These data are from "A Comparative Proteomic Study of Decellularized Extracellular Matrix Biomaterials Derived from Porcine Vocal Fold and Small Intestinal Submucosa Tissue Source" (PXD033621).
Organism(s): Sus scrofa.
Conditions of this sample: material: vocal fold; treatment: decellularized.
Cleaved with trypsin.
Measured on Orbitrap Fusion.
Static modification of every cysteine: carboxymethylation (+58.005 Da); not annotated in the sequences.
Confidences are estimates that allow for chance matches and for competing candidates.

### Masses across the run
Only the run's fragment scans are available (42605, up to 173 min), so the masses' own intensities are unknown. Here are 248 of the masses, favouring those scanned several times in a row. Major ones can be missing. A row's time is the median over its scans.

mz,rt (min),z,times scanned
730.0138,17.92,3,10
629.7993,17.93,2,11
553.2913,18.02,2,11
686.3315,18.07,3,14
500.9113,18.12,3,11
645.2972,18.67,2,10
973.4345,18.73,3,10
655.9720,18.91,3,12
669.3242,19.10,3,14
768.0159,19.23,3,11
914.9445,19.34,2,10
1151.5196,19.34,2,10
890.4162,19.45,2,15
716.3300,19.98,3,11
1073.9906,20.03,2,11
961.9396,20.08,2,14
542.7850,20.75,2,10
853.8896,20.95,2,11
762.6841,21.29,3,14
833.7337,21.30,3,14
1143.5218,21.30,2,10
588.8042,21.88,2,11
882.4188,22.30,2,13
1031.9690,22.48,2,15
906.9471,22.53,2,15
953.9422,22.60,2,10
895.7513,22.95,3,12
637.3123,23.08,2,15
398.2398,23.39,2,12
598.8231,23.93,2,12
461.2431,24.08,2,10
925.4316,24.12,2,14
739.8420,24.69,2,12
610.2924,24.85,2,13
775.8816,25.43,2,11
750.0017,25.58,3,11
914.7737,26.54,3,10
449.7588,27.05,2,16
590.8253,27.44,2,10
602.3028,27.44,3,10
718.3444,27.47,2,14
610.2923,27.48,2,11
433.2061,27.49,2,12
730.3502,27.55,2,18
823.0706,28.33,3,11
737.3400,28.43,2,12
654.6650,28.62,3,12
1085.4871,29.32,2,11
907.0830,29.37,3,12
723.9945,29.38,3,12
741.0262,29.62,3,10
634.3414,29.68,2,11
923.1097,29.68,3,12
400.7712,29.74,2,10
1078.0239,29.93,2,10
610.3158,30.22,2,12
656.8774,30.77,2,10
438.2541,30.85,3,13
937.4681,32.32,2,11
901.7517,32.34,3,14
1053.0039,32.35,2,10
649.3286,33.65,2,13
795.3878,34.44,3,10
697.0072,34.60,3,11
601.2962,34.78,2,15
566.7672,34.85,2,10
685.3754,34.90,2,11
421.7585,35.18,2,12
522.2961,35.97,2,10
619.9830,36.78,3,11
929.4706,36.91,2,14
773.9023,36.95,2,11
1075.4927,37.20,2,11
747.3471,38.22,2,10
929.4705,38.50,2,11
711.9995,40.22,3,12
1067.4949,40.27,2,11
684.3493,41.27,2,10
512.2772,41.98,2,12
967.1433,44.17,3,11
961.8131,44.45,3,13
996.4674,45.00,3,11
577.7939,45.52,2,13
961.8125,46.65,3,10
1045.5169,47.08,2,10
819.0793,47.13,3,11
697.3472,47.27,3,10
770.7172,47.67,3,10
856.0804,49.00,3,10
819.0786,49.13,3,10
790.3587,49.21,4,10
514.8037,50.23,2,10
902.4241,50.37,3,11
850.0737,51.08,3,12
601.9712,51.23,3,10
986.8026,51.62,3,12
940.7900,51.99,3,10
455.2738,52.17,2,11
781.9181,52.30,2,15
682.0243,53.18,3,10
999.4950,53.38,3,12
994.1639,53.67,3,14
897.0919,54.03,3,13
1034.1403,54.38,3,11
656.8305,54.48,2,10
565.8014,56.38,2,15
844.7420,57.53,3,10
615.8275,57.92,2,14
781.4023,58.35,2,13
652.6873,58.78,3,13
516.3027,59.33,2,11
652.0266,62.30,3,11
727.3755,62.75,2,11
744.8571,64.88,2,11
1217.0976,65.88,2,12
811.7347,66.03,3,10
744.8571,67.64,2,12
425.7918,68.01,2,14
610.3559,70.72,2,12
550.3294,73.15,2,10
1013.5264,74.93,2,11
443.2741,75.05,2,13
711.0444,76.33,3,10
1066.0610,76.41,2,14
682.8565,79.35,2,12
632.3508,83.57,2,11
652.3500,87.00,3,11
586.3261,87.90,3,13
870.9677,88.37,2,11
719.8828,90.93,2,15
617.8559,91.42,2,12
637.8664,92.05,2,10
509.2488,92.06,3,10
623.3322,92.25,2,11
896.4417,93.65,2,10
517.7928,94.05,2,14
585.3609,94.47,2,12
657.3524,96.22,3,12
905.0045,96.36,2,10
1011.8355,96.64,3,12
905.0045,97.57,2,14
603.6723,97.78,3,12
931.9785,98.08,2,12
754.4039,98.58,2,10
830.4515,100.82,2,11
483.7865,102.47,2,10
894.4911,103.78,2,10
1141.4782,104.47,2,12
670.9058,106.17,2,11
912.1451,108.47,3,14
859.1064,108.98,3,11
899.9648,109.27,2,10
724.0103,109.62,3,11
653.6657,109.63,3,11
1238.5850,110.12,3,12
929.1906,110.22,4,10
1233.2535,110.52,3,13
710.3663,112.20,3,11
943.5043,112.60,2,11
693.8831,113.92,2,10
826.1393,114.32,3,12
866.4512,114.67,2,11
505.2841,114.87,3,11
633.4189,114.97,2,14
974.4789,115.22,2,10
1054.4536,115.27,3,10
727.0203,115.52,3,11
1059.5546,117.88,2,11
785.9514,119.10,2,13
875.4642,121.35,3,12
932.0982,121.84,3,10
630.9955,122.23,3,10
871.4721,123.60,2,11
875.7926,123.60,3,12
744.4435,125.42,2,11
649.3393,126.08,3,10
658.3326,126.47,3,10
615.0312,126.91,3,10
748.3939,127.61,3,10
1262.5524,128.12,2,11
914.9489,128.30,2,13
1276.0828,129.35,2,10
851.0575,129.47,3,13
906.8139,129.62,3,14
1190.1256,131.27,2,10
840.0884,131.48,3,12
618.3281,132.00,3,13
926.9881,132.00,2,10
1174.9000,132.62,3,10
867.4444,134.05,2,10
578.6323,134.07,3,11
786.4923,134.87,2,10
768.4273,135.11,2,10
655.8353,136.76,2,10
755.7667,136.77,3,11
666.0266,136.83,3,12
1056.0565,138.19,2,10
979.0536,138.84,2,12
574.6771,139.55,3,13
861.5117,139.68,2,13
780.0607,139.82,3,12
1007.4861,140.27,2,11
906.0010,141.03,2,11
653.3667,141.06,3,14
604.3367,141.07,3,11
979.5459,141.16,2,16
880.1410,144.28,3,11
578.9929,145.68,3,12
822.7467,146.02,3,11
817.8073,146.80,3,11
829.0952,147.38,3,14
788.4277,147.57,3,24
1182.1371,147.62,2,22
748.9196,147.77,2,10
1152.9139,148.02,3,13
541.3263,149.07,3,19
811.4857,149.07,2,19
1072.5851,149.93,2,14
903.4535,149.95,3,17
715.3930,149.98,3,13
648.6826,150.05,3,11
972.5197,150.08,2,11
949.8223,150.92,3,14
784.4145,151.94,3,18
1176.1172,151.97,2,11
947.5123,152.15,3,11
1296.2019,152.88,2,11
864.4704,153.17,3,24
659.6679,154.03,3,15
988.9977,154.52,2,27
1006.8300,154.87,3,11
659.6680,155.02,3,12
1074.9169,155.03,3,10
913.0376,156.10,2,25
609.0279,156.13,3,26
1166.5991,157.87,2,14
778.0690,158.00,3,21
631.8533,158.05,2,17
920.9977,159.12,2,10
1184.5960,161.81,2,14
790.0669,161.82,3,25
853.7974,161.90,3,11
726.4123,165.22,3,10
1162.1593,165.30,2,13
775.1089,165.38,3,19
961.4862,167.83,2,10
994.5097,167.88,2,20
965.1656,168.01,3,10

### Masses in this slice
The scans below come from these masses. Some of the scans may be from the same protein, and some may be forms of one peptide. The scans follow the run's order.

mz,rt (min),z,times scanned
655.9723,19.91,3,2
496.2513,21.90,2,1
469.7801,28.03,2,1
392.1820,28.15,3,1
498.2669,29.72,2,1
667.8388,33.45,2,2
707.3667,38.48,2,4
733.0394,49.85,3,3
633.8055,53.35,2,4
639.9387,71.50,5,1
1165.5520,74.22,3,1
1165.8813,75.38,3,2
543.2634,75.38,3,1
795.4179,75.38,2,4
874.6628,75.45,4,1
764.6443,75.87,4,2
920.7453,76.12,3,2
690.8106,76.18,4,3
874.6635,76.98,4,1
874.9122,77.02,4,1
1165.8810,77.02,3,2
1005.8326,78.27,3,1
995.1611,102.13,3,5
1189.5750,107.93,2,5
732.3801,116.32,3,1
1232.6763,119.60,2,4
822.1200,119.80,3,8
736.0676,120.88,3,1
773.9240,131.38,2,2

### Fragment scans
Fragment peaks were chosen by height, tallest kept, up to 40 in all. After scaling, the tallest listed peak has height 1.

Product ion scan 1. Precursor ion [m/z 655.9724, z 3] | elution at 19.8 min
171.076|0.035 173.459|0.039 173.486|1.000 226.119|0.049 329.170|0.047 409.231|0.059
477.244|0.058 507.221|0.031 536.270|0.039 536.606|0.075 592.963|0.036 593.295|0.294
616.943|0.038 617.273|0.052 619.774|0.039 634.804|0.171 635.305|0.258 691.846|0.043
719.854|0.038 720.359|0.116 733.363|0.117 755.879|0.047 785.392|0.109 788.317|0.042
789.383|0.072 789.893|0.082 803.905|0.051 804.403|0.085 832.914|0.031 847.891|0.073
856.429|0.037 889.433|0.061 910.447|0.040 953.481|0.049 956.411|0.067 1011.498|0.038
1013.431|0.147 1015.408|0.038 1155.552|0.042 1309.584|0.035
ID: DGVGGDPAAAGSTGSSAAQPHR
Chance of being right: 90%
Protein: Lectin, mannose binding 1 (LMAN1, F1SMS8)
Interpreted peaks: y3 at 409.23, y9 at 910.45, y10 at 1011.50, y12 at 1155.55, y16^2+ at 733.36, y19^2+ at 847.89

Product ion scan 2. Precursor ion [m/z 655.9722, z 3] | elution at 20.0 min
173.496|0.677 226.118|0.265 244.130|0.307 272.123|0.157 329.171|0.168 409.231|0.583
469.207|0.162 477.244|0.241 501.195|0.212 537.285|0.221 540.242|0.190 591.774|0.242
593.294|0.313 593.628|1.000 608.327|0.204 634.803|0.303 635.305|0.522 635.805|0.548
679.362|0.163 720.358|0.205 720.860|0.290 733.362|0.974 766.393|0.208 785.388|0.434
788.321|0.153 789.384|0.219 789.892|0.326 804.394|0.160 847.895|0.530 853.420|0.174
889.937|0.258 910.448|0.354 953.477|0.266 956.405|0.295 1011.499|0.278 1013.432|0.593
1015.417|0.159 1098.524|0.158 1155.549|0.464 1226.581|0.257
Same precursor as scan 1 and at about the same time. The peaks in common include that scan's y3, y9, y10, y12, y16^2+ and y19^2+.
ID: DGVGGDPAAAGSTGSSAAQPHR
Chance of being right: 99%
Protein: Lectin, mannose binding 1 (LMAN1, F1SMS8)
Interpreted peaks: y3 at 409.23, y4 at 537.29, y5 at 608.33, y6 at 679.36, y7 at 766.39, y8 at 853.42, y9 at 910.45, y10 at 1011.50, y11 at 1098.52, y12 at 1155.55, y13 at 1226.58, y16^2+ at 733.36, y19^2+ at 847.90, b3 at 272.12, b6 at 501.20, a3 at 244.13

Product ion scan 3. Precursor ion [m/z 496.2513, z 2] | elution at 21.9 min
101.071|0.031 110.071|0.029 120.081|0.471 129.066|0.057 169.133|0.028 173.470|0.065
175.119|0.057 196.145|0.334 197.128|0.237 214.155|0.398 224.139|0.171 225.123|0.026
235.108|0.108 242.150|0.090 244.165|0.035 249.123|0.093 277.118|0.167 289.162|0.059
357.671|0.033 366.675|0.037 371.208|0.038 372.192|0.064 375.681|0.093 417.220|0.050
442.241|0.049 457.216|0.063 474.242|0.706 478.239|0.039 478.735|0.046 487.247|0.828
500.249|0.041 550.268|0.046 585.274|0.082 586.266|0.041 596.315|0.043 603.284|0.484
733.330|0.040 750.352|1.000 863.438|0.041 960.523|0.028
ID: QIFEGQNR
Chance of being right: 99%
Protein: Lectin, mannose binding 1 (LMAN1, F1SMS8)
Interpreted peaks: y1 at 175.12, y2 at 289.16, y3 at 417.22, y4 at 474.24, y5 at 603.28, y6 at 750.35, y6^2+ at 375.68, y7 at 863.44, b2 at 242.15, y4-NH3 at 457.22, y5-H2O at 585.27, y6-NH3 at 733.33, y6-H2O^2+ at 366.68, b2-H2O at 224.14, b2-NH3 at 225.12, b3-H2O at 371.21, b3-NH3 at 372.19, b4-H2O at 500.25, a1 at 101.07, a2 at 214.16, precursor-H2O^2+ at 487.25, internal-FE-CO at 249.12, internal-FE at 277.12, immonium F at 120.08

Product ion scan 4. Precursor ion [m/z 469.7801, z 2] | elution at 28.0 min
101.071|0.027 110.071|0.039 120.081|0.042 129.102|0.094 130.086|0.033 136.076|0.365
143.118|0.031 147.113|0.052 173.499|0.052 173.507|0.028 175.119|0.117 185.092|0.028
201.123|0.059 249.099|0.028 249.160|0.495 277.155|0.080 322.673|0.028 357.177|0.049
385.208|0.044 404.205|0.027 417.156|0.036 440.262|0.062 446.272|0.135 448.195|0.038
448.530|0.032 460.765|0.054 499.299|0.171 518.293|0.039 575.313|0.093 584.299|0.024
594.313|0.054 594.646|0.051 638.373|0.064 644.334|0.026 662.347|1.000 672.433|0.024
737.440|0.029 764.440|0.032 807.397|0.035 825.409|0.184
ID: [Acetyl]-AAVRPGLGR
Chance of being right: 90%
Protein: Isochorismatase domain containing 2 (ISOC2, A0A5G2QW66)
Interpreted peaks: y1 at 175.12, y5 at 499.30, b2 at 185.09, b4 at 440.26, b8 at 764.44, y6-NH3 at 638.37, y7-NH3 at 737.44
Likely interfering peptide: LYSESLAR (2+, m/z 469.75): b2 at 277.16, y4 at 446.27, y5 at 575.31, y6 at 662.35, y7 at 825.41

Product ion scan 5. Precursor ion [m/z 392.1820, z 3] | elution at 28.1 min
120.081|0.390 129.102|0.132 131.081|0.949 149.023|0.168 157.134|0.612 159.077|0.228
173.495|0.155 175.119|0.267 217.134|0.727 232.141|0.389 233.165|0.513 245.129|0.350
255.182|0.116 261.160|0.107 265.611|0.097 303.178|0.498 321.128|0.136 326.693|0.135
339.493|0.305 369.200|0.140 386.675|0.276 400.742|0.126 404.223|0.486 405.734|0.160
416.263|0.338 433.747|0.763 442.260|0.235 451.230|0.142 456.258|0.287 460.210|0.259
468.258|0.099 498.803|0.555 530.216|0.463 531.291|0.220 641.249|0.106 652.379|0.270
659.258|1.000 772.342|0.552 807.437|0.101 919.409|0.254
ID: SAPFIECHGR
Chance of being right: 65%
Competing matches: ASPFIECHGR (confidence 30%)
Protein: Collagen type IV alpha 5 chain (COL4A5, A0A8D1DQ83), if the peptide is right
Interpreted peaks for the first candidate: y1 at 175.12, y2 at 232.14, y3 at 369.20, y4 at 530.22, y4^2+ at 265.61, y5 at 659.26, y6 at 772.34, y6^2+ at 386.68, y7 at 919.41, y7^2+ at 460.21, y8^3+ at 339.49, b2 at 159.08, y5-H2O at 641.25, y5-H2O^2+ at 321.13, a2 at 131.08, internal-PF-CO at 217.13, internal-FI-CO at 233.17, internal-PF at 245.13, internal-FI at 261.16, immonium F at 120.08

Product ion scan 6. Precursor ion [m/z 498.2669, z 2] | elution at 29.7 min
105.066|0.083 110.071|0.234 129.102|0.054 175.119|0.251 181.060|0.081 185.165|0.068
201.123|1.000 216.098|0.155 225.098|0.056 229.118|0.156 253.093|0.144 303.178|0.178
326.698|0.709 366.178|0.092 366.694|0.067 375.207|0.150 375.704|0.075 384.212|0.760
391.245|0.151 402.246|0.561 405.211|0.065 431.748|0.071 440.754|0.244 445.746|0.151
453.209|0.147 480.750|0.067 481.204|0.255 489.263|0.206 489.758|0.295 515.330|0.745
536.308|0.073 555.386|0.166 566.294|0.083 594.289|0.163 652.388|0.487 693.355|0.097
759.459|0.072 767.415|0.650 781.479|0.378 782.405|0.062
ID: DIDHLVQR
Chance of being right: 99%
Protein: Lectin, mannose binding 1 (LMAN1, F1SMS8)
Interpreted peaks: y1 at 175.12, y2 at 303.18, y3 at 402.25, y4 at 515.33, y5 at 652.39, y5^2+ at 326.70, y6 at 767.42, y6^2+ at 384.21, y7^2+ at 440.75, b2 at 229.12, b4 at 481.20, b5 at 594.29, b6 at 693.36, y6-H2O^2+ at 375.21, y7-H2O^2+ at 431.75, a2 at 201.12, a4 at 453.21, a5 at 566.29, precursor-H2O^2+ at 489.26, precursor-NH3^2+ at 489.76, internal-DH-CO at 225.10, internal-DH at 253.09, internal-IDH at 366.18, immonium H at 110.07

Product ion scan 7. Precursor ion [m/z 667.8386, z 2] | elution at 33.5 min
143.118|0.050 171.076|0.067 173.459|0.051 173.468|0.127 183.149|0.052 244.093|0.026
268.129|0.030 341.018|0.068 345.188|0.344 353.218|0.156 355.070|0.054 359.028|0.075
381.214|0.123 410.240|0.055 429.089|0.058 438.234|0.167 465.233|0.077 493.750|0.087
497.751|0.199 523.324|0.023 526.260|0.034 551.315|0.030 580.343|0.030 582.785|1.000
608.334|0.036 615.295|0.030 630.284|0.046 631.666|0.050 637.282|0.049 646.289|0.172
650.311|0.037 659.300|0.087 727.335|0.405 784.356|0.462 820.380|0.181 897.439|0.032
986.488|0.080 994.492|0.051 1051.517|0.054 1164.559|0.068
ID: GLP[Oxidation]GPIGPP[Oxidation]GDP[Oxidation]GR
Chance of being right: 75%
Protein: Collagen type IV alpha 5 chain (COL4A5, A0A8D1DQ83), if the peptide is right
Interpreted peaks: y3 at 345.19, y6 at 630.28, y7 at 727.34, y8 at 784.36, y9 at 897.44, y10 at 994.49, y10^2+ at 497.75, y11 at 1051.52, y11^2+ at 526.26, y12 at 1164.56, y12^2+ at 582.79, b5 at 438.23, b6 at 551.32, b7 at 608.33, a2 at 143.12, a5 at 410.24, a6 at 523.32, a7 at 580.34, internal-P[Oxidation]G at 171.08, internal-P[Oxidation]GP at 268.13, internal-LP[Oxidation]GP at 381.21

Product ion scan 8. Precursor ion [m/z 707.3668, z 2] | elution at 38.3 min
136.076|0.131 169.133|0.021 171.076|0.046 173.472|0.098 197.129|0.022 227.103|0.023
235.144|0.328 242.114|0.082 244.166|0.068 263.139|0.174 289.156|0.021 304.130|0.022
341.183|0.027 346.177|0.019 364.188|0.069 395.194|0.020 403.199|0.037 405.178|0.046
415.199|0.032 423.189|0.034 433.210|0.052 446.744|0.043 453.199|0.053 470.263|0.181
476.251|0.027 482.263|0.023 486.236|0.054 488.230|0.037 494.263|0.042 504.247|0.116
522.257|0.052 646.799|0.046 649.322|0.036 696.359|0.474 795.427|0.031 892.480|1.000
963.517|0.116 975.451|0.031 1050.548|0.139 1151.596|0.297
ID: YVTSAPVPEPEPK
Chance of being right: 99%
Protein: Ig mu chain C region (A0A8D0SB03)
Interpreted peaks: y2 at 244.17, y4 at 470.26, y6 at 696.36, y7 at 795.43, y8 at 892.48, y8^2+ at 446.74, y9 at 963.52, y9^2+ at 482.26, y10 at 1050.55, y11 at 1151.60, b2 at 263.14, b3 at 364.19, b5 at 522.26, b3-H2O at 346.18, b4-H2O at 433.21, b5-H2O at 504.25, a2 at 235.14, a5 at 494.26, internal-PV-CO at 169.13, internal-PV at 197.13, internal-PE at 227.10, internal-PEPE at 453.20, internal-PVPEPE at 649.32, immonium Y at 136.08

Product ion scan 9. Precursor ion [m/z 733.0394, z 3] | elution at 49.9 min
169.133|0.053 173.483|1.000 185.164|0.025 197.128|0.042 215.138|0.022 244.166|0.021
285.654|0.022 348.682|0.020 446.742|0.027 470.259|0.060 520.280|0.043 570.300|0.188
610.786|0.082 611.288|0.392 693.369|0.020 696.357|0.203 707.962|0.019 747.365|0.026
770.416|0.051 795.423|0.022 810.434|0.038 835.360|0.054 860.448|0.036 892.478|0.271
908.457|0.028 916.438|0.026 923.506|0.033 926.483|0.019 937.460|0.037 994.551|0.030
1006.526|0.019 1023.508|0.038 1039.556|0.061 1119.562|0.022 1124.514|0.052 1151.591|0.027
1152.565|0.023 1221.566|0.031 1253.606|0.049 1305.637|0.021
Compared with scan 8, the neutral mass is about 783.38 Da heavier. The peaks in common include that scan's y2, y4, y6, y7, y8, y8^2+ and y11. Moved by the same mass: scan 8's b5 to 1305.64 (b13 here).
ID: GEPVSADKYVTSAPVPEPEPK
Chance of being right: 90%
Protein: Ig mu chain C region (A0A8D0SB03)
Interpreted peaks: y2 at 244.17, y4 at 470.26, y6 at 696.36, y6^2+ at 348.68, y7 at 795.42, y8 at 892.48, y8^2+ at 446.74, y11 at 1151.59, b13 at 1305.64, internal-PVPEP at 520.28
Likely interfering peptide: VITEYLNAQESAK (2+, m/z 733.38): y7 at 747.37, y8 at 860.45, y9 at 1023.51, y11 at 1253.61

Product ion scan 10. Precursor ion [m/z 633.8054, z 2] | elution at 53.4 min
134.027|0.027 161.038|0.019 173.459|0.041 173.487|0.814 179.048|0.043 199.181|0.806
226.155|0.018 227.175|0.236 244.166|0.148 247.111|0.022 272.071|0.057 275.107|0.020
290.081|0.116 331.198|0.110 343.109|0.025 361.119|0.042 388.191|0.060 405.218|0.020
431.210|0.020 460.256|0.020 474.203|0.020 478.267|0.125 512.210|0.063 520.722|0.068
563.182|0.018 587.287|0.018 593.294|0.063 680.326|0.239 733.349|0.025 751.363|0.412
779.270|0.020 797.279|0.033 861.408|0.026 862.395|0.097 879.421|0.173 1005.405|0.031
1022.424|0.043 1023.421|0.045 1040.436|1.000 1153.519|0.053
ID: LICQASDFSPK
Chance of being right: 99%
Protein: Ig mu chain C region (A0A8D0SB03)
Interpreted peaks: y2 at 244.17, y3 at 331.20, y4 at 478.27, y5 at 593.29, y6 at 680.33, y7 at 751.36, y8 at 879.42, y9 at 1040.44, y9^2+ at 520.72, y10 at 1153.52, b2 at 227.18, b3 at 388.19, b5 at 587.29, y2-H2O at 226.16, y4-H2O at 460.26, y7-H2O at 733.35, y8-H2O at 861.41, y8-NH3 at 862.40, y8-H2O^2+ at 431.21, y9-H2O at 1022.42, y9-NH3^2+ at 512.21, a2 at 199.18, internal-IC-CO at 247.11, internal-IC at 275.11, internal-CQ at 290.08, internal-CQA at 361.12, internal-ICQA at 474.20, y9-H2O 13C at 1023.42

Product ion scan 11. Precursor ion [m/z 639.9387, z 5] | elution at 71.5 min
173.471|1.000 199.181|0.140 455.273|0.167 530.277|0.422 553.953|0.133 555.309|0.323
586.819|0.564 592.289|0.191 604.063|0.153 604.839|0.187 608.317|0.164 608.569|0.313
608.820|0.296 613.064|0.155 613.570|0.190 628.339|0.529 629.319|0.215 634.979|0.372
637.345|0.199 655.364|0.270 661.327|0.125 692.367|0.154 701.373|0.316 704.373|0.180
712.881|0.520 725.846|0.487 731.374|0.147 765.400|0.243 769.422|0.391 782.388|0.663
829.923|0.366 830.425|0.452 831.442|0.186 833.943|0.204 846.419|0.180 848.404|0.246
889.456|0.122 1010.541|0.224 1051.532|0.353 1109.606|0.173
ID: RGAGIPGQHGQITQQELDTVVNTQHEILR
Chance of being right: 90%
Protein: Lectin, mannose binding 1 (LMAN1, F1SMS8)
Interpreted peaks: y8 at 1010.54, y9 at 1109.61, y9^2+ at 555.31, y10^2+ at 604.84, y11^2+ at 655.36, y12^2+ at 712.88, y13^2+ at 769.42, y14^2+ at 833.94, b5 at 455.27, b11^2+ at 530.28, b12^2+ at 586.82, b13^2+ at 637.35, b14^2+ at 701.37, b15^2+ at 765.40, b16^2+ at 829.92, b25^3+ at 889.46, y12-NH3^2+ at 704.37, b13-H2O^2+ at 628.34, b14-H2O^2+ at 692.37, b16^2+ 13C at 830.43

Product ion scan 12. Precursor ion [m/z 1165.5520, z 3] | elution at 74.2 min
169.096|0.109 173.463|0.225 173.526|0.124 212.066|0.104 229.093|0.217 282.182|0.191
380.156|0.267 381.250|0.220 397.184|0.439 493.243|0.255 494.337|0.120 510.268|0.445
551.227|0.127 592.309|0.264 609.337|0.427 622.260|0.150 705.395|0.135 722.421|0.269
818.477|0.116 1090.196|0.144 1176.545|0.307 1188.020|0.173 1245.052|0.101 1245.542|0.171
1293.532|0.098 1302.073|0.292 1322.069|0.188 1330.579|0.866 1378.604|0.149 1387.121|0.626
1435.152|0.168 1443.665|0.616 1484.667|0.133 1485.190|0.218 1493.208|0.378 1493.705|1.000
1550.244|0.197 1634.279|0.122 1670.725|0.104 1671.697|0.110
ID: NNPAIVIIGNNGQIQYDHQNDGANQALASCQR
Chance of being right: 90%
Protein: Lectin, mannose binding 1 (LMAN1, F1SMS8)
Interpreted peaks: y4 at 551.23, y5 at 622.26, y11 at 1176.55, y15 at 1670.73, y21^2+ at 1188.02, y22^2+ at 1245.05, y23^2+ at 1302.07, y24^2+ at 1330.58, y25^2+ at 1387.12, y26^2+ at 1443.67, y27^2+ at 1493.21, b2 at 229.09, b4 at 397.18, b5 at 510.27, b6 at 609.34, b7 at 722.42, y24-NH3^2+ at 1322.07, y25-NH3^2+ at 1378.60, y26-NH3^2+ at 1435.15, b2-NH3 at 212.07, b4-NH3 at 380.16, b5-NH3 at 493.24, b6-NH3 at 592.31, b7-NH3 at 705.40, b8-NH3 at 818.48, internal-PA at 169.10, internal-PAI at 282.18, internal-PAIV at 381.25, internal-PAIVI at 494.34, y27^2+ 13C at 1493.71

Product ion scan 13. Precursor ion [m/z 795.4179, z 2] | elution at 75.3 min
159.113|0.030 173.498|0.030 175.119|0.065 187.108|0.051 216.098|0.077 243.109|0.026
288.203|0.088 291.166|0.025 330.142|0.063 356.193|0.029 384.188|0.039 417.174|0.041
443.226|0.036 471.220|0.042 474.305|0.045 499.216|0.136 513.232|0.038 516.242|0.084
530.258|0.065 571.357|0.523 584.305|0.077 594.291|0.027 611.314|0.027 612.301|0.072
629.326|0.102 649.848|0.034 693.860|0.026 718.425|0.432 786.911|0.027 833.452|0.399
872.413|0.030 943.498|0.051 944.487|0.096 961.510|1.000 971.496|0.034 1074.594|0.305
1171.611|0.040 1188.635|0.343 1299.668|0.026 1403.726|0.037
ID: VSSQNIQDFPSVLR
Chance of being right: 99%
Protein: Ig mu chain C region (A0A8D0SB03)
Interpreted peaks: y1 at 175.12, y2 at 288.20, y4 at 474.31, y5 at 571.36, y6 at 718.43, y7 at 833.45, y8 at 961.51, y9 at 1074.59, y10 at 1188.64, y12 at 1403.73, b2 at 187.11, b5 at 516.24, b6 at 629.33, b8 at 872.41, y8-H2O at 943.50, y8-NH3 at 944.49, y10-NH3 at 1171.61, y11-NH3 at 1299.67, y11-H2O^2+ at 649.85, y12-NH3^2+ at 693.86, b4-H2O at 384.19, b5-NH3 at 499.22, b6-H2O at 611.31, b6-NH3 at 612.30, a2 at 159.11, precursor-NH3^2+ at 786.91, internal-SQ at 216.10, internal-QN at 243.11, internal-SQN at 330.14, internal-QNI at 356.19, internal-SSQN at 417.17, internal-SQNI at 443.23, internal-NIQD at 471.22

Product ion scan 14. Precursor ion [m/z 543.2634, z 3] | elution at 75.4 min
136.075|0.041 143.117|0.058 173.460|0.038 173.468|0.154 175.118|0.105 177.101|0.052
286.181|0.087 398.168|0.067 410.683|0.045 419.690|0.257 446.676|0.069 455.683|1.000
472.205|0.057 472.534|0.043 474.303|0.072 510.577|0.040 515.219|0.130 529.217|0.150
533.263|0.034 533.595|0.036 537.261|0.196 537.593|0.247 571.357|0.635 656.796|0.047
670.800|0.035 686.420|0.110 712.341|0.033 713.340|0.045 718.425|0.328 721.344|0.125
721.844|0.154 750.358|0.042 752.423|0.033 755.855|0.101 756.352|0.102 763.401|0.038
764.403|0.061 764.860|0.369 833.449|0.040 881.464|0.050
ID: VSSQNIQDFPSVLR + a calcium ion in place of two protons (+37.947 Da) (site open)
Chance of being right: 40%
Protein: Ig mu chain C region (A0A8D0SB03), if the peptide is right
Interpreted peaks: y1 at 175.12, y4 at 474.30, y5 at 571.36, y5^2+ at 286.18, y6 at 718.43, y12^2+ at 721.34, y13^2+ at 764.86, y12-H2O^2+ at 712.34, y13-H2O^2+ at 755.86, y13-NH3^2+ at 756.35, precursor-H2O^3+ at 537.26, precursor-NH3^3+ at 537.59, y12^2+ 13C at 721.84

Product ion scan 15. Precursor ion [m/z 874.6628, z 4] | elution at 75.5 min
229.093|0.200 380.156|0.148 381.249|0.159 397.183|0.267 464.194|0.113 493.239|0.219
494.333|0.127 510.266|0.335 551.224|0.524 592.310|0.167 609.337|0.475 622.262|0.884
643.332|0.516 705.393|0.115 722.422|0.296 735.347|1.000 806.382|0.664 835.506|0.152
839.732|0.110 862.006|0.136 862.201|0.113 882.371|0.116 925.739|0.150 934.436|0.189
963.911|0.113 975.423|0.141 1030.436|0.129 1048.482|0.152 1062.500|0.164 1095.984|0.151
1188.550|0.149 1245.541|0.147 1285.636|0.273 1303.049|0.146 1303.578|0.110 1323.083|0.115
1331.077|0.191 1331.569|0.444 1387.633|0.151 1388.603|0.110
Relative to scan 12, this peptide measures about 0.99 Da heavier. Shared peaks include scan 12's b2, b4, b5, b6, b7, y4 and y5. Moved by the same mass, divided by the ion's charge: scan 12's y22^2+ to 1245.54, y24^2+ to 1331.08, y25^2+ to 1387.63.
ID: NNPAIVIIGNNGQIQYDHQN[Deamidated]DGANQALASCQR
Chance of being right: 70%
Competing matches: NNPAIVIIGNN[Deamidated]GQIQYDHQNDGANQALASCQR (confidence 10%); NNPAIVIIGNNGQIQYDHQ[Deamidated]NDGANQALASCQR (confidence 10%)
Protein: Lectin, mannose binding 1 (LMAN1, F1SMS8)
Interpreted peaks for the first candidate: y3 at 464.19, y4 at 551.22, y5 at 622.26, y6 at 735.35, y7 at 806.38, y8 at 934.44, y9 at 1048.48, y19^2+ at 1095.98, y22^2+ at 1245.54, y24^2+ at 1331.08, y25^2+ at 1387.63, b2 at 229.09, b4 at 397.18, b5 at 510.27, b6 at 609.34, b7 at 722.42, b8 at 835.51, y13-H2O at 1388.60, y18-H2O^2+ at 1030.44, b4-NH3 at 380.16, b5-NH3 at 493.24, b6-NH3 at 592.31, b7-NH3 at 705.39, internal-PAIV at 381.25, internal-PAIVI at 494.33, y24^2+ 13C at 1331.57

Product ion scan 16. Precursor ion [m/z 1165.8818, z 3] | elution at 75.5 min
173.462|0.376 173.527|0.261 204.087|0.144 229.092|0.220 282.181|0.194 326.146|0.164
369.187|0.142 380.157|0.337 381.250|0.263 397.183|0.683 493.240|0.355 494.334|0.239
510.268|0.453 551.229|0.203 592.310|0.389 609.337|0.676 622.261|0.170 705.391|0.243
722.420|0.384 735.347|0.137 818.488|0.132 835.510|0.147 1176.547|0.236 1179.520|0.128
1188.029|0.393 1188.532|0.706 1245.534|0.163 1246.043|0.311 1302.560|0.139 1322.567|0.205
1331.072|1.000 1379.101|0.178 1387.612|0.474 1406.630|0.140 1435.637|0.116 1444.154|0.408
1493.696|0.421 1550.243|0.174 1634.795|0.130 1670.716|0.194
Against scan 12, this peptide measures about 0.99 Da heavier. Shared peaks include scan 12's b5, b6, b7, y4, y5, y11, y15 and y21^2+. Moved by the same mass, divided by the ion's charge: scan 12's y22^2+ to 1245.53, y23^2+ to 1302.56, y24^2+ to 1331.07, y25^2+ to 1387.61, y26^2+ to 1444.15.
ID: NNPAIVIIGNN[Deamidated]GQIQYDHQNDGANQALASCQR
Chance of being right: 85%
Protein: Lectin, mannose binding 1 (LMAN1, F1SMS8)
Interpreted peaks: y4 at 551.23, y5 at 622.26, y6 at 735.35, y11 at 1176.55, y15 at 1670.72, y21^2+ at 1188.03, y22^2+ at 1245.53, y23^2+ at 1302.56, y24^2+ at 1331.07, y25^2+ at 1387.61, y26^2+ at 1444.15, y27^2+ at 1493.70, y28^2+ at 1550.24, b2 at 229.09, b3 at 326.15, b4 at 397.18, b5 at 510.27, b6 at 609.34, b7 at 722.42, b8 at 835.51, y21-NH3^2+ at 1179.52, y24-NH3^2+ at 1322.57, y25-NH3^2+ at 1379.10, y26-NH3^2+ at 1435.64, b4-NH3 at 380.16, b5-NH3 at 493.24, b6-NH3 at 592.31, b7-NH3 at 705.39, b8-NH3 at 818.49, a4 at 369.19, internal-PAI at 282.18, internal-PAIV at 381.25, internal-PAIVI at 494.33, y21^2+ 13C at 1188.53, y22^2+ 13C at 1246.04

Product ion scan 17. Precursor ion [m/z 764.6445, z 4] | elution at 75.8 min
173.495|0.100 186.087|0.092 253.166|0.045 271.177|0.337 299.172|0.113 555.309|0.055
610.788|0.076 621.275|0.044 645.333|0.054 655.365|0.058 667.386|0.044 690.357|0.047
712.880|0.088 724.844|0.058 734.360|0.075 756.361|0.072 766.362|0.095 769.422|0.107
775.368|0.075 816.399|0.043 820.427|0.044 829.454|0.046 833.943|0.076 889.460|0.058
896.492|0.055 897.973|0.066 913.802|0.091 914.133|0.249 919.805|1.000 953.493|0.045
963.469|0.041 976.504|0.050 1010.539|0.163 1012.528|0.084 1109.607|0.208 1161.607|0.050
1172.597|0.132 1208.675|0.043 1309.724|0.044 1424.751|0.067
Against scan 11, this peptide measures about 140.11 Da lighter. Shared peaks include that scan's y8, y9, y9^2+, y11^2+, y12^2+, y13^2+ and y14^2+.
ID: GAGIP[Oxidation]GQHGQITQQELDTVVNTQHEILR
Chance of being right: 70%
Protein: Lectin, mannose binding 1 (LMAN1, F1SMS8), if the peptide is right
Interpreted peaks: y5 at 667.39, y7 at 896.49, y8 at 1010.54, y9 at 1109.61, y9^2+ at 555.31, y10 at 1208.68, y11 at 1309.72, y11^2+ at 655.37, y12 at 1424.75, y12^2+ at 712.88, y13^2+ at 769.42, y14^2+ at 833.94, y15^2+ at 897.97, y17^2+ at 1012.53, y20^2+ at 1161.61, y21^3+ at 820.43, y24^3+ at 919.81, y26^3+ at 976.50, b3 at 186.09, b4 at 299.17, b8 at 734.36, y2-NH3 at 271.18, y15-NH3^2+ at 889.46, y16-NH3^2+ at 953.49, internal-P[Oxidation]GQHGQ at 621.28

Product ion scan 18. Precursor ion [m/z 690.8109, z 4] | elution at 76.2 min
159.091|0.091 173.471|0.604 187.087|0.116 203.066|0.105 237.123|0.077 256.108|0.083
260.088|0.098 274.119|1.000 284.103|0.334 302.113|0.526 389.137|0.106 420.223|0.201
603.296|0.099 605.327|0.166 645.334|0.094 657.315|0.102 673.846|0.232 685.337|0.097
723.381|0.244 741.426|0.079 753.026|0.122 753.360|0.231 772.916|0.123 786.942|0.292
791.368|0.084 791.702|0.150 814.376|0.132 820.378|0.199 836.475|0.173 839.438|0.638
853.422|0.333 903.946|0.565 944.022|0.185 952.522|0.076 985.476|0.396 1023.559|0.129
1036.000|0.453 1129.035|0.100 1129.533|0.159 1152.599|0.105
ID: DWSDGETYTCVVGHEALPHTVTER
Chance of being right: 99%
Protein: Ig mu chain C region (A0A8D0SB03)
Interpreted peaks: y5 at 605.33, y7 at 839.44, y7^2+ at 420.22, y8 at 952.52, y9 at 1023.56, y10 at 1152.60, y11^2+ at 645.33, y12^2+ at 673.85, y13^2+ at 723.38, y14^2+ at 772.92, y15^2+ at 853.42, y16^2+ at 903.95, y17^2+ at 985.48, y17^3+ at 657.32, y18^2+ at 1036.00, y20^2+ at 1129.04, y20^3+ at 753.03, y21^3+ at 791.37, y22^3+ at 820.38, b2 at 302.11, b2-H2O at 284.10, a2 at 274.12, internal-SD at 203.07, internal-SDG at 260.09, immonium W at 159.09, y20^3+ 13C at 753.36, y21^3+ 13C at 791.70, y20^2+ 13C at 1129.53

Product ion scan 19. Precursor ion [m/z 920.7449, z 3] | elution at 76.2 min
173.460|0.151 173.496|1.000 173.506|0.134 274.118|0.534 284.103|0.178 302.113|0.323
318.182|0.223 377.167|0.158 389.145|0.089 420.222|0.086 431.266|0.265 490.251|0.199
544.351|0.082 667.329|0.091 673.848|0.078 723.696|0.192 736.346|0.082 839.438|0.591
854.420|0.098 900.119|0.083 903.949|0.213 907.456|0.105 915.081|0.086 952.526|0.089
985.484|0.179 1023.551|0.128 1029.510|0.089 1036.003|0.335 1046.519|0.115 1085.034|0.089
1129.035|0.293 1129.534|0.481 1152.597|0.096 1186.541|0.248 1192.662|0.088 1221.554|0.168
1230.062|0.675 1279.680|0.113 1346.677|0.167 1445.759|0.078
The same neutral mass as scan 18, at another charge and at about the same time. Shared peaks include scan 18's y8, y9, y10, y12^2+, y16^2+, y17^2+, y18^2+ and y20^2+.
ID: DWSDGETYTCVVGHEALPHTVTER
Chance of being right: 99%
Protein: Ig mu chain C region (A0A8D0SB03)
Interpreted peaks: y7 at 839.44, y7^2+ at 420.22, y8 at 952.53, y9 at 1023.55, y10 at 1152.60, y12 at 1346.68, y12^2+ at 673.85, y13 at 1445.76, y16^2+ at 903.95, y17^2+ at 985.48, y18^2+ at 1036.00, y20^2+ at 1129.04, y21^2+ at 1186.54, y22^2+ at 1230.06, b2 at 302.11, b3 at 389.15, y22-NH3^2+ at 1221.55, b2-H2O at 284.10, a2 at 274.12, precursor-NH3^3+ at 915.08, y20^2+ 13C at 1129.53

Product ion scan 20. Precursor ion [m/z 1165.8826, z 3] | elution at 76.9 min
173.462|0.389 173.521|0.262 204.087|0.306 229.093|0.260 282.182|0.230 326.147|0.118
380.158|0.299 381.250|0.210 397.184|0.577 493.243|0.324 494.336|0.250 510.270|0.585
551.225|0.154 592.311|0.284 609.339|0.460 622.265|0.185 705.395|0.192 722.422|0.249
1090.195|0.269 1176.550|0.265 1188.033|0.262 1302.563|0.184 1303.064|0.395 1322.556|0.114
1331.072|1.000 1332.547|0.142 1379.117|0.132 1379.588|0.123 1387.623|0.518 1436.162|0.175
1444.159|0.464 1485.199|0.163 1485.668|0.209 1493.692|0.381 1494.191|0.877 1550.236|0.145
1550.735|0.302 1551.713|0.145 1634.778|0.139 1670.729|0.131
The same precursor as scan 16. The peaks in common include that scan's y15, y21^2+, y23^2+, y24^2+, y25^2+, y26^2+, y27^2+ and y28^2+.
ID: NNPAIVIIGNN[Deamidated]GQIQYDHQNDGANQALASCQR
Chance of being right: 80%
Competing matches: NNPAIVIIGN[Deamidated]NGQIQYDHQNDGANQALASCQR (confidence 10%)
Protein: Lectin, mannose binding 1 (LMAN1, F1SMS8)
Interpreted peaks for the first candidate: y4 at 551.23, y5 at 622.27, y11 at 1176.55, y15 at 1670.73, y21^2+ at 1188.03, y23^2+ at 1302.56, y24^2+ at 1331.07, y25^2+ at 1387.62, y26^2+ at 1444.16, y27^2+ at 1493.69, y28^2+ at 1550.24, b2 at 229.09, b3 at 326.15, b4 at 397.18, b5 at 510.27, b6 at 609.34, b7 at 722.42, y24-NH3^2+ at 1322.56, y25-NH3^2+ at 1379.12, b4-NH3 at 380.16, b5-NH3 at 493.24, b6-NH3 at 592.31, b7-NH3 at 705.40, internal-PAI at 282.18, internal-PAIV at 381.25, internal-PAIVI at 494.34, y23^2+ 13C at 1303.06, y27^2+ 13C at 1494.19, y28^2+ 13C at 1550.74

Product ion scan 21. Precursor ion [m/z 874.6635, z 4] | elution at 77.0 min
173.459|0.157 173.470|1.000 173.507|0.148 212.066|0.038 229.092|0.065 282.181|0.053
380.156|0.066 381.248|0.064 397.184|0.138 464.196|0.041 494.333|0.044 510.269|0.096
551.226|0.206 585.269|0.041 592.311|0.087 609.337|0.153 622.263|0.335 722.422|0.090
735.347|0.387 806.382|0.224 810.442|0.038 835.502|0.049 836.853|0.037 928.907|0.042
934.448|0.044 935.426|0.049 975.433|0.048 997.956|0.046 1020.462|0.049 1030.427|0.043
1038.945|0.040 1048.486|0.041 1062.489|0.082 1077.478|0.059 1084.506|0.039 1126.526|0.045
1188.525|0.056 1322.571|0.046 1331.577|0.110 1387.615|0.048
ID: NNPAIVIIGNN[Deamidated]GQIQYDHQNDGANQALASCQR
Chance of being right: 25%
Competing matches: NNPAIVIIGN[Deamidated]NGQIQYDHQNDGANQALASCQR (confidence 5%)
Protein: Lectin, mannose binding 1 (LMAN1, F1SMS8), if the peptide is right
Interpreted peaks for the first candidate: y3 at 464.20, y4 at 551.23, y5 at 622.26, y6 at 735.35, y7 at 806.38, y8 at 934.45, y9 at 1048.49, y18^2+ at 1038.95, y25^2+ at 1387.62, b2 at 229.09, b4 at 397.18, b5 at 510.27, b6 at 609.34, b7 at 722.42, b8 at 835.50, y18-NH3^2+ at 1030.43, y24-NH3^2+ at 1322.57, b2-NH3 at 212.07, b4-NH3 at 380.16, b6-NH3 at 592.31, internal-PAI at 282.18, internal-PAIV at 381.25, internal-PAIVI at 494.33

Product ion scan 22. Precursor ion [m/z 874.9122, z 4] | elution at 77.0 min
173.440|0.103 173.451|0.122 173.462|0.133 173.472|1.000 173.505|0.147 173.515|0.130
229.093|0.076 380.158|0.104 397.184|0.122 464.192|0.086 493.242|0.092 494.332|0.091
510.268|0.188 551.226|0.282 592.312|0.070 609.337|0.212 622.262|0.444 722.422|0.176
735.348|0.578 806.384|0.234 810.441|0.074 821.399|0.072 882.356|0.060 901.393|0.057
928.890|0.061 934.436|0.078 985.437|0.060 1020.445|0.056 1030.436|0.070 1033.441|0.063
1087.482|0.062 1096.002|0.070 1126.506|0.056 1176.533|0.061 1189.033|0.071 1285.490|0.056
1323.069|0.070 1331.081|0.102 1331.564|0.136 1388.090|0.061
ID: NNPAIVIIGNN[Deamidated]GQIQYDHQNDGANQALASCQR via the M+1 peak
Chance of being right: 55%
Competing matches: NNPAIVIIGN[Deamidated]NGQIQYDHQNDGANQALASCQR via the M+1 peak (confidence 10%); NNPAIVIIGNNGQIQYDHQN[Deamidated]DGANQALASCQR via the M+1 peak (confidence 10%)
Protein: Lectin, mannose binding 1 (LMAN1, F1SMS8), if the peptide is right
Interpreted peaks for the first candidate: y3 at 464.19, y4 at 551.23, y5 at 622.26, y6 at 735.35, y7 at 806.38, y8 at 934.44, y24^2+ at 1331.08, b2 at 229.09, b4 at 397.18, b5 at 510.27, b6 at 609.34, b7 at 722.42, y18-NH3^2+ at 1030.44, b4-NH3 at 380.16, b5-NH3 at 493.24, b6-NH3 at 592.31, internal-PAIVI at 494.33

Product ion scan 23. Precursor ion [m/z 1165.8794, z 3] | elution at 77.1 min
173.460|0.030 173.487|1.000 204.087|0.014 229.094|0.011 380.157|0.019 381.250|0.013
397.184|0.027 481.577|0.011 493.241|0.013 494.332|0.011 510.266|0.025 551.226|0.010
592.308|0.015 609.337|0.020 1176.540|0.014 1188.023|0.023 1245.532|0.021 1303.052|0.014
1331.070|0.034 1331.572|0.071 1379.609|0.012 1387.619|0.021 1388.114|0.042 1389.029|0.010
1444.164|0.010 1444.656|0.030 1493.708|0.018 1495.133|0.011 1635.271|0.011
The same precursor as scan 16, but 2 min later. The peaks in common include scan 16's y4, y11, y21^2+, y22^2+, y24^2+, y25^2+, y26^2+ and y27^2+.
ID: NNPAIVIIGNN[Deamidated]GQIQYDHQNDGANQALASCQR
Chance of being right: 80%
Protein: Lectin, mannose binding 1 (LMAN1, F1SMS8), if the peptide is right
Interpreted peaks: y4 at 551.23, y11 at 1176.54, y21^2+ at 1188.02, y22^2+ at 1245.53, y24^2+ at 1331.07, y25^2+ at 1387.62, y26^2+ at 1444.16, y27^2+ at 1493.71, b2 at 229.09, b4 at 397.18, b5 at 510.27, b6 at 609.34, b4-NH3 at 380.16, b5-NH3 at 493.24, b6-NH3 at 592.31, y24^2+ 13C at 1331.57, y25^2+ 13C at 1388.11, y26^2+ 13C at 1444.66

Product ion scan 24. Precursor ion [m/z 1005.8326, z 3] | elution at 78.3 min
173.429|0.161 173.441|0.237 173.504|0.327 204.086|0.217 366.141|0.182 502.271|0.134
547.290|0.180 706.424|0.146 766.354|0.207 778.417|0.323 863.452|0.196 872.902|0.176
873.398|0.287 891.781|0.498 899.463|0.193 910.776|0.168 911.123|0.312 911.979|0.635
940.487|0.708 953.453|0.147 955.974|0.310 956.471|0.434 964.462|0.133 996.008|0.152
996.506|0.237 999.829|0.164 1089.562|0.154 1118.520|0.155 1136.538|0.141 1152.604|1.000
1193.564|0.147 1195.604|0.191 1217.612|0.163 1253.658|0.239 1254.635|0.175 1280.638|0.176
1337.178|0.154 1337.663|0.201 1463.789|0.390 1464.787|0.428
ID: GLDGP[Oxidation]P[Oxidation]GPDGLQGPP[Oxidation]GPP[Oxidation]GTSSVAHGFLITR
Chance of being right: 35%
Protein: Collagen type IV alpha 5 chain (COL4A5, A0A8D1DQ83), if the peptide is right
Interpreted peaks: y6 at 706.42, y15^2+ at 778.42, y17^2+ at 863.45, y18^2+ at 911.98, y19^2+ at 940.49, y22^2+ at 1089.56, y24^2+ at 1195.60, y26^2+ at 1280.64, y27^2+ at 1337.18, b12 at 1136.54, b13 at 1193.56, y20-NH3^2+ at 996.01, b12-H2O at 1118.52, precursor-H2O^3+ at 999.83, y20-NH3^2+ 13C at 996.51

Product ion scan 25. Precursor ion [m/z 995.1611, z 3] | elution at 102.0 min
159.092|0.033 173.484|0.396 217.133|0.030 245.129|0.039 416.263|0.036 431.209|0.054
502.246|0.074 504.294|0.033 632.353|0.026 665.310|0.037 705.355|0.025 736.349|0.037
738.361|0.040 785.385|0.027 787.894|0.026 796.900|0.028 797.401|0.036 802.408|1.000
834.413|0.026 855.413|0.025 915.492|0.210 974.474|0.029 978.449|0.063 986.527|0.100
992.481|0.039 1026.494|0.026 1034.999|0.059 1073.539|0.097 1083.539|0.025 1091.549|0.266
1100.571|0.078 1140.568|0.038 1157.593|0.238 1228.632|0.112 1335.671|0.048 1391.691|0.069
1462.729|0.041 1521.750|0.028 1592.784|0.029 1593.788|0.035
ID: GPHLVQSDGTVPFWAYAGNAIPSSDQIR
Chance of being right: 99%
Protein: Lectin, mannose binding 1 (LMAN1, F1SMS8)
Interpreted peaks: y3 at 416.26, y6 at 705.36, y7 at 802.41, y8 at 915.49, y9 at 986.53, y10 at 1100.57, y11 at 1157.59, y12 at 1228.63, y13 at 1391.69, y14 at 1462.73, b5 at 504.29, b6 at 632.35, b8 at 834.41, b10 at 992.48, b11 at 1091.55, b13 at 1335.67, b14 at 1521.75, b15 at 1592.78, b15^2+ at 796.90, b20^2+ at 1035.00, y7-NH3 at 785.39, y10-NH3 at 1083.54, y11-NH3 at 1140.57, b10-H2O at 974.47, b11-H2O at 1073.54, b15-H2O^2+ at 787.89, b20-NH3^2+ at 1026.49, internal-PF-CO at 217.13, internal-PF at 245.13, internal-PFW at 431.21, internal-PFWA at 502.25, internal-PFWAY at 665.31, internal-PFWAYA at 736.35, immonium W at 159.09, b15^2+ 13C at 797.40, b15 13C at 1593.79

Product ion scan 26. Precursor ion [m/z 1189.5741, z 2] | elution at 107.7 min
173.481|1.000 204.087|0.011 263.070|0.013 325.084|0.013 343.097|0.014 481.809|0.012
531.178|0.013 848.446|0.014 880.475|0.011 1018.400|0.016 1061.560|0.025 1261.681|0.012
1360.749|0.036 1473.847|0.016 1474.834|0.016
ID: STGKPTLYNVSLVLSDTASTCY
Chance of being right: 90%
Protein: Ig mu chain C region (A0A8D0SB03)
Interpreted peaks: y2 at 343.10, y4 at 531.18, y9 at 1018.40, b8 at 848.45, b10 at 1061.56, b12 at 1261.68, b13 at 1360.75, b14 at 1473.85, y2-H2O at 325.08, b17-NH3^2+ at 880.48

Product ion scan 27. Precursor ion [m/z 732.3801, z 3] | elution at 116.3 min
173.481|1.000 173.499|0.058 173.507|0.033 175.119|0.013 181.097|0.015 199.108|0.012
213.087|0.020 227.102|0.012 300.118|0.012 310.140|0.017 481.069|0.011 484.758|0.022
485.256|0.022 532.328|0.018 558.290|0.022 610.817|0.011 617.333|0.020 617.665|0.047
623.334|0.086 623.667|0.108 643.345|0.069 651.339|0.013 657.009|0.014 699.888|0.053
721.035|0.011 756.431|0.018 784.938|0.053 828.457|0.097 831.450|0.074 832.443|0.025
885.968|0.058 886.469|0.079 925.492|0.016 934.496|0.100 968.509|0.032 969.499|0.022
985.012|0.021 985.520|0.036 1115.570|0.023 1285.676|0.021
ID: EPTPDSGLLGLFHGQNPLFR
Chance of being right: 99%
Protein: Isochorismatase domain containing 2 (ISOC2, A0A5G2QW66)
Interpreted peaks: y1 at 175.12, y4 at 532.33, y7 at 831.45, y8 at 968.51, y8^2+ at 484.76, y9 at 1115.57, y9^2+ at 558.29, y11 at 1285.68, y11^2+ at 643.35, y12^2+ at 699.89, y13^2+ at 756.43, y14^2+ at 784.94, y15^2+ at 828.46, y16^2+ at 885.97, y17^2+ at 934.50, y17^3+ at 623.33, y18^2+ at 985.01, b2 at 227.10, y17-H2O^2+ at 925.49, b3-H2O at 310.14, a2 at 199.11, internal-PDS at 300.12, y8^2+ 13C at 485.26, y17^3+ 13C at 623.67, y16^2+ 13C at 886.47, y18^2+ 13C at 985.52

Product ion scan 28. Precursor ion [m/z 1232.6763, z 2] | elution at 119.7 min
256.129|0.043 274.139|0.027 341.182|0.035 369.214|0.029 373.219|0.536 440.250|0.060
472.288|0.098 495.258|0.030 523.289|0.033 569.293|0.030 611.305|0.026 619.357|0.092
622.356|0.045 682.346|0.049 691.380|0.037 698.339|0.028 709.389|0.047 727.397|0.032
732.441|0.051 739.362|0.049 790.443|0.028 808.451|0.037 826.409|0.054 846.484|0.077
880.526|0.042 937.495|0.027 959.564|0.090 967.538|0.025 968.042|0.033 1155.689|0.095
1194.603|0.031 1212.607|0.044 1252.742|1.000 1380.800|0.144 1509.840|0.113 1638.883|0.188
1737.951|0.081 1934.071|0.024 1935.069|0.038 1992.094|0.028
ID: SVSISGPVVEEQPPVLNIFVPTR
Chance of being right: 99%
Protein: Ig mu chain C region (A0A8D0SB03)
Interpreted peaks: y3 at 373.22, y4 at 472.29, y5 at 619.36, y6 at 732.44, y7 at 846.48, y8 at 959.56, y10 at 1155.69, y11 at 1252.74, y12 at 1380.80, y13 at 1509.84, y14 at 1638.88, y15 at 1737.95, y17 at 1934.07, y17^2+ at 967.54, b3 at 274.14, b8 at 727.40, b12 at 1212.61, b3-H2O at 256.13, b4-H2O at 369.21, b8-H2O at 709.39, b9-H2O at 808.45, b10-H2O at 937.50, b12-H2O at 1194.60, internal-SGPV at 341.18, y17^2+ 13C at 968.04, y17 13C at 1935.07

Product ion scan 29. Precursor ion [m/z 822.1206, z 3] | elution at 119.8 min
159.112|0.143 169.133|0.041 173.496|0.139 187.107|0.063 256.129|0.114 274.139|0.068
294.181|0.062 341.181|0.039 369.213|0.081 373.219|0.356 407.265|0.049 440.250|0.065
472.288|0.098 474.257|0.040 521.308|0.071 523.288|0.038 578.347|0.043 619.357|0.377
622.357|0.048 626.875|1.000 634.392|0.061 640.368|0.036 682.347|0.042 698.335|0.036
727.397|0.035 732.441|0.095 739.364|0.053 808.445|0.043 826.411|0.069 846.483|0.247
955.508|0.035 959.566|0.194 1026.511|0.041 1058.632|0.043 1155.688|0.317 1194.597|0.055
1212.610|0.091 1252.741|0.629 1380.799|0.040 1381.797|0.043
Same neutral mass as scan 28, in a different charge state and at about the same time. The peaks in common include scan 28's y4, y5, y6, y7, y8, y10, y11 and y12.
ID: SVSISGPVVEEQPPVLNIFVPTR
Chance of being right: 99%
Protein: Ig mu chain C region (A0A8D0SB03)
Interpreted peaks: y3 at 373.22, y4 at 472.29, y5 at 619.36, y6 at 732.44, y7 at 846.48, y8 at 959.57, y9 at 1058.63, y10 at 1155.69, y10^2+ at 578.35, y11 at 1252.74, y11^2+ at 626.88, y12 at 1380.80, b2 at 187.11, b3 at 274.14, b5 at 474.26, b8 at 727.40, b10 at 955.51, b12 at 1212.61, y9-NH3^2+ at 521.31, b3-H2O at 256.13, b4-H2O at 369.21, b12-H2O at 1194.60, a2 at 159.11, internal-PPV at 294.18, internal-SGPV at 341.18, internal-PPVL at 407.27, internal-PPVLNI at 634.39, y12 13C at 1381.80

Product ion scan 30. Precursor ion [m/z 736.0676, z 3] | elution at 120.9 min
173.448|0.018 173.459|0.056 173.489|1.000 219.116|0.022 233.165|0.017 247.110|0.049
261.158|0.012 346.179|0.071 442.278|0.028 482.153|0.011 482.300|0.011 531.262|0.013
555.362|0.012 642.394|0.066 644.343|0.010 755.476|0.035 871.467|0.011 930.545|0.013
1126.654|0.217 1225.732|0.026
ID: FLAQLSEFATTNQISLGPLR
Chance of being right: 90%
Protein: COMM domain containing 7 (COMMD7, A0A8D1CCU3)
Interpreted peaks: y4 at 442.28, y5 at 555.36, y6 at 642.39, y7 at 755.48, b2 at 261.16, a2 at 233.17

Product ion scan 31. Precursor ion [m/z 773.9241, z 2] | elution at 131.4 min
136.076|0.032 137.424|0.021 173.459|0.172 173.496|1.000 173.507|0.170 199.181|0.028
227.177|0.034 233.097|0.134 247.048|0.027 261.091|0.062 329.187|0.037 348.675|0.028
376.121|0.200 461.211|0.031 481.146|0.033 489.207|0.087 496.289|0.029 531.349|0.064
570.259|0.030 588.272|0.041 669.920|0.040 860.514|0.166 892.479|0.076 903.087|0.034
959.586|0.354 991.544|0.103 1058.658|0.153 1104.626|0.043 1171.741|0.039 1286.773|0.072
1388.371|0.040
ID: CVDLVVSELATVIK
Chance of being right: 90%
Protein: Dynamin-2 (DNM2, A0A8W4FED7)
Interpreted peaks: y5 at 531.35, y8 at 860.51, y9 at 959.59, y10 at 1058.66, y11 at 1171.74, y12 at 1286.77, b2 at 261.09, b3 at 376.12, b4 at 489.21, b5 at 588.27, b5-H2O at 570.26, a2 at 233.10, a4 at 461.21

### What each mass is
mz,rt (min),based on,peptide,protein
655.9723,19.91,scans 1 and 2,DGVGGDPAAAGSTGSSAAQPHR,LMAN1
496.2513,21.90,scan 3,QIFEGQNR,LMAN1
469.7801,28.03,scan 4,[Acetyl]-AAVRPGLGR,ISOC2
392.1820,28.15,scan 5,SAPFIECHGR (uncertain),"COL4A5, if the peptide is right"
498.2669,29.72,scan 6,DIDHLVQR,LMAN1
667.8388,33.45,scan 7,GLP[Oxidation]GPIGPP[Oxidation]GDP[Oxidation]GR (uncertain),"COL4A5, if the peptide is right"
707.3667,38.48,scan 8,YVTSAPVPEPEPK,Ig mu chain C region (A0A8D0SB03)
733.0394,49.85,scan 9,GEPVSADKYVTSAPVPEPEPK,Ig mu chain C region (A0A8D0SB03)
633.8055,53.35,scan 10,LICQASDFSPK,Ig mu chain C region (A0A8D0SB03)
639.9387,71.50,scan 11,RGAGIPGQHGQITQQELDTVVNTQHEILR,LMAN1
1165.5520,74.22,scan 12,NNPAIVIIGNNGQIQYDHQNDGANQALASCQR,LMAN1
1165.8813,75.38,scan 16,NNPAIVIIGNN[Deamidated]GQIQYDHQNDGANQALASCQR,LMAN1
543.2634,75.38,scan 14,VSSQNIQDFPSVLR with a calcium ion in place of two protons (+37.947 Da); the site is not settled (only a guess),"Ig mu chain C region (A0A8D0SB03), if the peptide is right"
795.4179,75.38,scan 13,VSSQNIQDFPSVLR,Ig mu chain C region (A0A8D0SB03)
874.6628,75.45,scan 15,NNPAIVIIGNNGQIQYDHQN[Deamidated]DGANQALASCQR (site uncertain),LMAN1
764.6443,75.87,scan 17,GAGIP[Oxidation]GQHGQITQQELDTVVNTQHEILR (uncertain),"LMAN1, if the peptide is right"
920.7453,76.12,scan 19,DWSDGETYTCVVGHEALPHTVTER,Ig mu chain C region (A0A8D0SB03)
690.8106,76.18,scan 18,DWSDGETYTCVVGHEALPHTVTER,Ig mu chain C region (A0A8D0SB03)
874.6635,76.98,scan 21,NNPAIVIIGNN[Deamidated]GQIQYDHQNDGANQALASCQR (only a guess),"LMAN1, if the peptide is right"
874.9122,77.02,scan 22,NNPAIVIIGNN[Deamidated]GQIQYDHQNDGANQALASCQR via the M+1 peak (uncertain),"LMAN1, if the peptide is right"
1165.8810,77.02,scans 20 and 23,NNPAIVIIGNN[Deamidated]GQIQYDHQNDGANQALASCQR (uncertain),"LMAN1, if the peptide is right"
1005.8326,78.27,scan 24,GLDGP[Oxidation]P[Oxidation]GPDGLQGPP[Oxidation]GPP[Oxidation]GTSSVAHGFLITR (only a guess),"COL4A5, if the peptide is right"
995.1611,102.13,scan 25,GPHLVQSDGTVPFWAYAGNAIPSSDQIR,LMAN1
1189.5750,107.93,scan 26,STGKPTLYNVSLVLSDTASTCY,Ig mu chain C region (A0A8D0SB03)
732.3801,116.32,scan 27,EPTPDSGLLGLFHGQNPLFR,ISOC2
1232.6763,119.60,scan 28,SVSISGPVVEEQPPVLNIFVPTR,Ig mu chain C region (A0A8D0SB03)
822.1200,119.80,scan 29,SVSISGPVVEEQPPVLNIFVPTR,Ig mu chain C region (A0A8D0SB03)
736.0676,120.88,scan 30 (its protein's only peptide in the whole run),FLAQLSEFATTNQISLGPLR,COMMD7 (rests on one peptide)
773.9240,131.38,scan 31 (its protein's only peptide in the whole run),CVDLVVSELATVIK,DNM2 (rests on one peptide)

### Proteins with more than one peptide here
- Scans 1, 2, 3, 6, 11, 12, 15, 16, 20 and 25: 6 peptides of Lectin, mannose binding 1 (LMAN1, F1SMS8). These scans cover residues 31-52, 62-89, 169-200, 341-348, 381-409 and 457-464 of its 518 residues. Scans 17, 21, 22 and 23 may belong here too.
- Scans 4 and 27: 2 peptides of Isochorismatase domain containing 2 (ISOC2, A0A5G2QW66). These scans cover residues 2-10 and 202-221 of its 221 residues.
- Scans 8, 9, 10, 13, 18, 19, 26, 28 and 29: 7 peptides of Ig mu chain C region (A0A8D0SB03). These scans cover residues 120-133, 170-192, 205-215, 440-460, 477-500 and 505-526 of its 526 residues. Scan 14 may belong here too.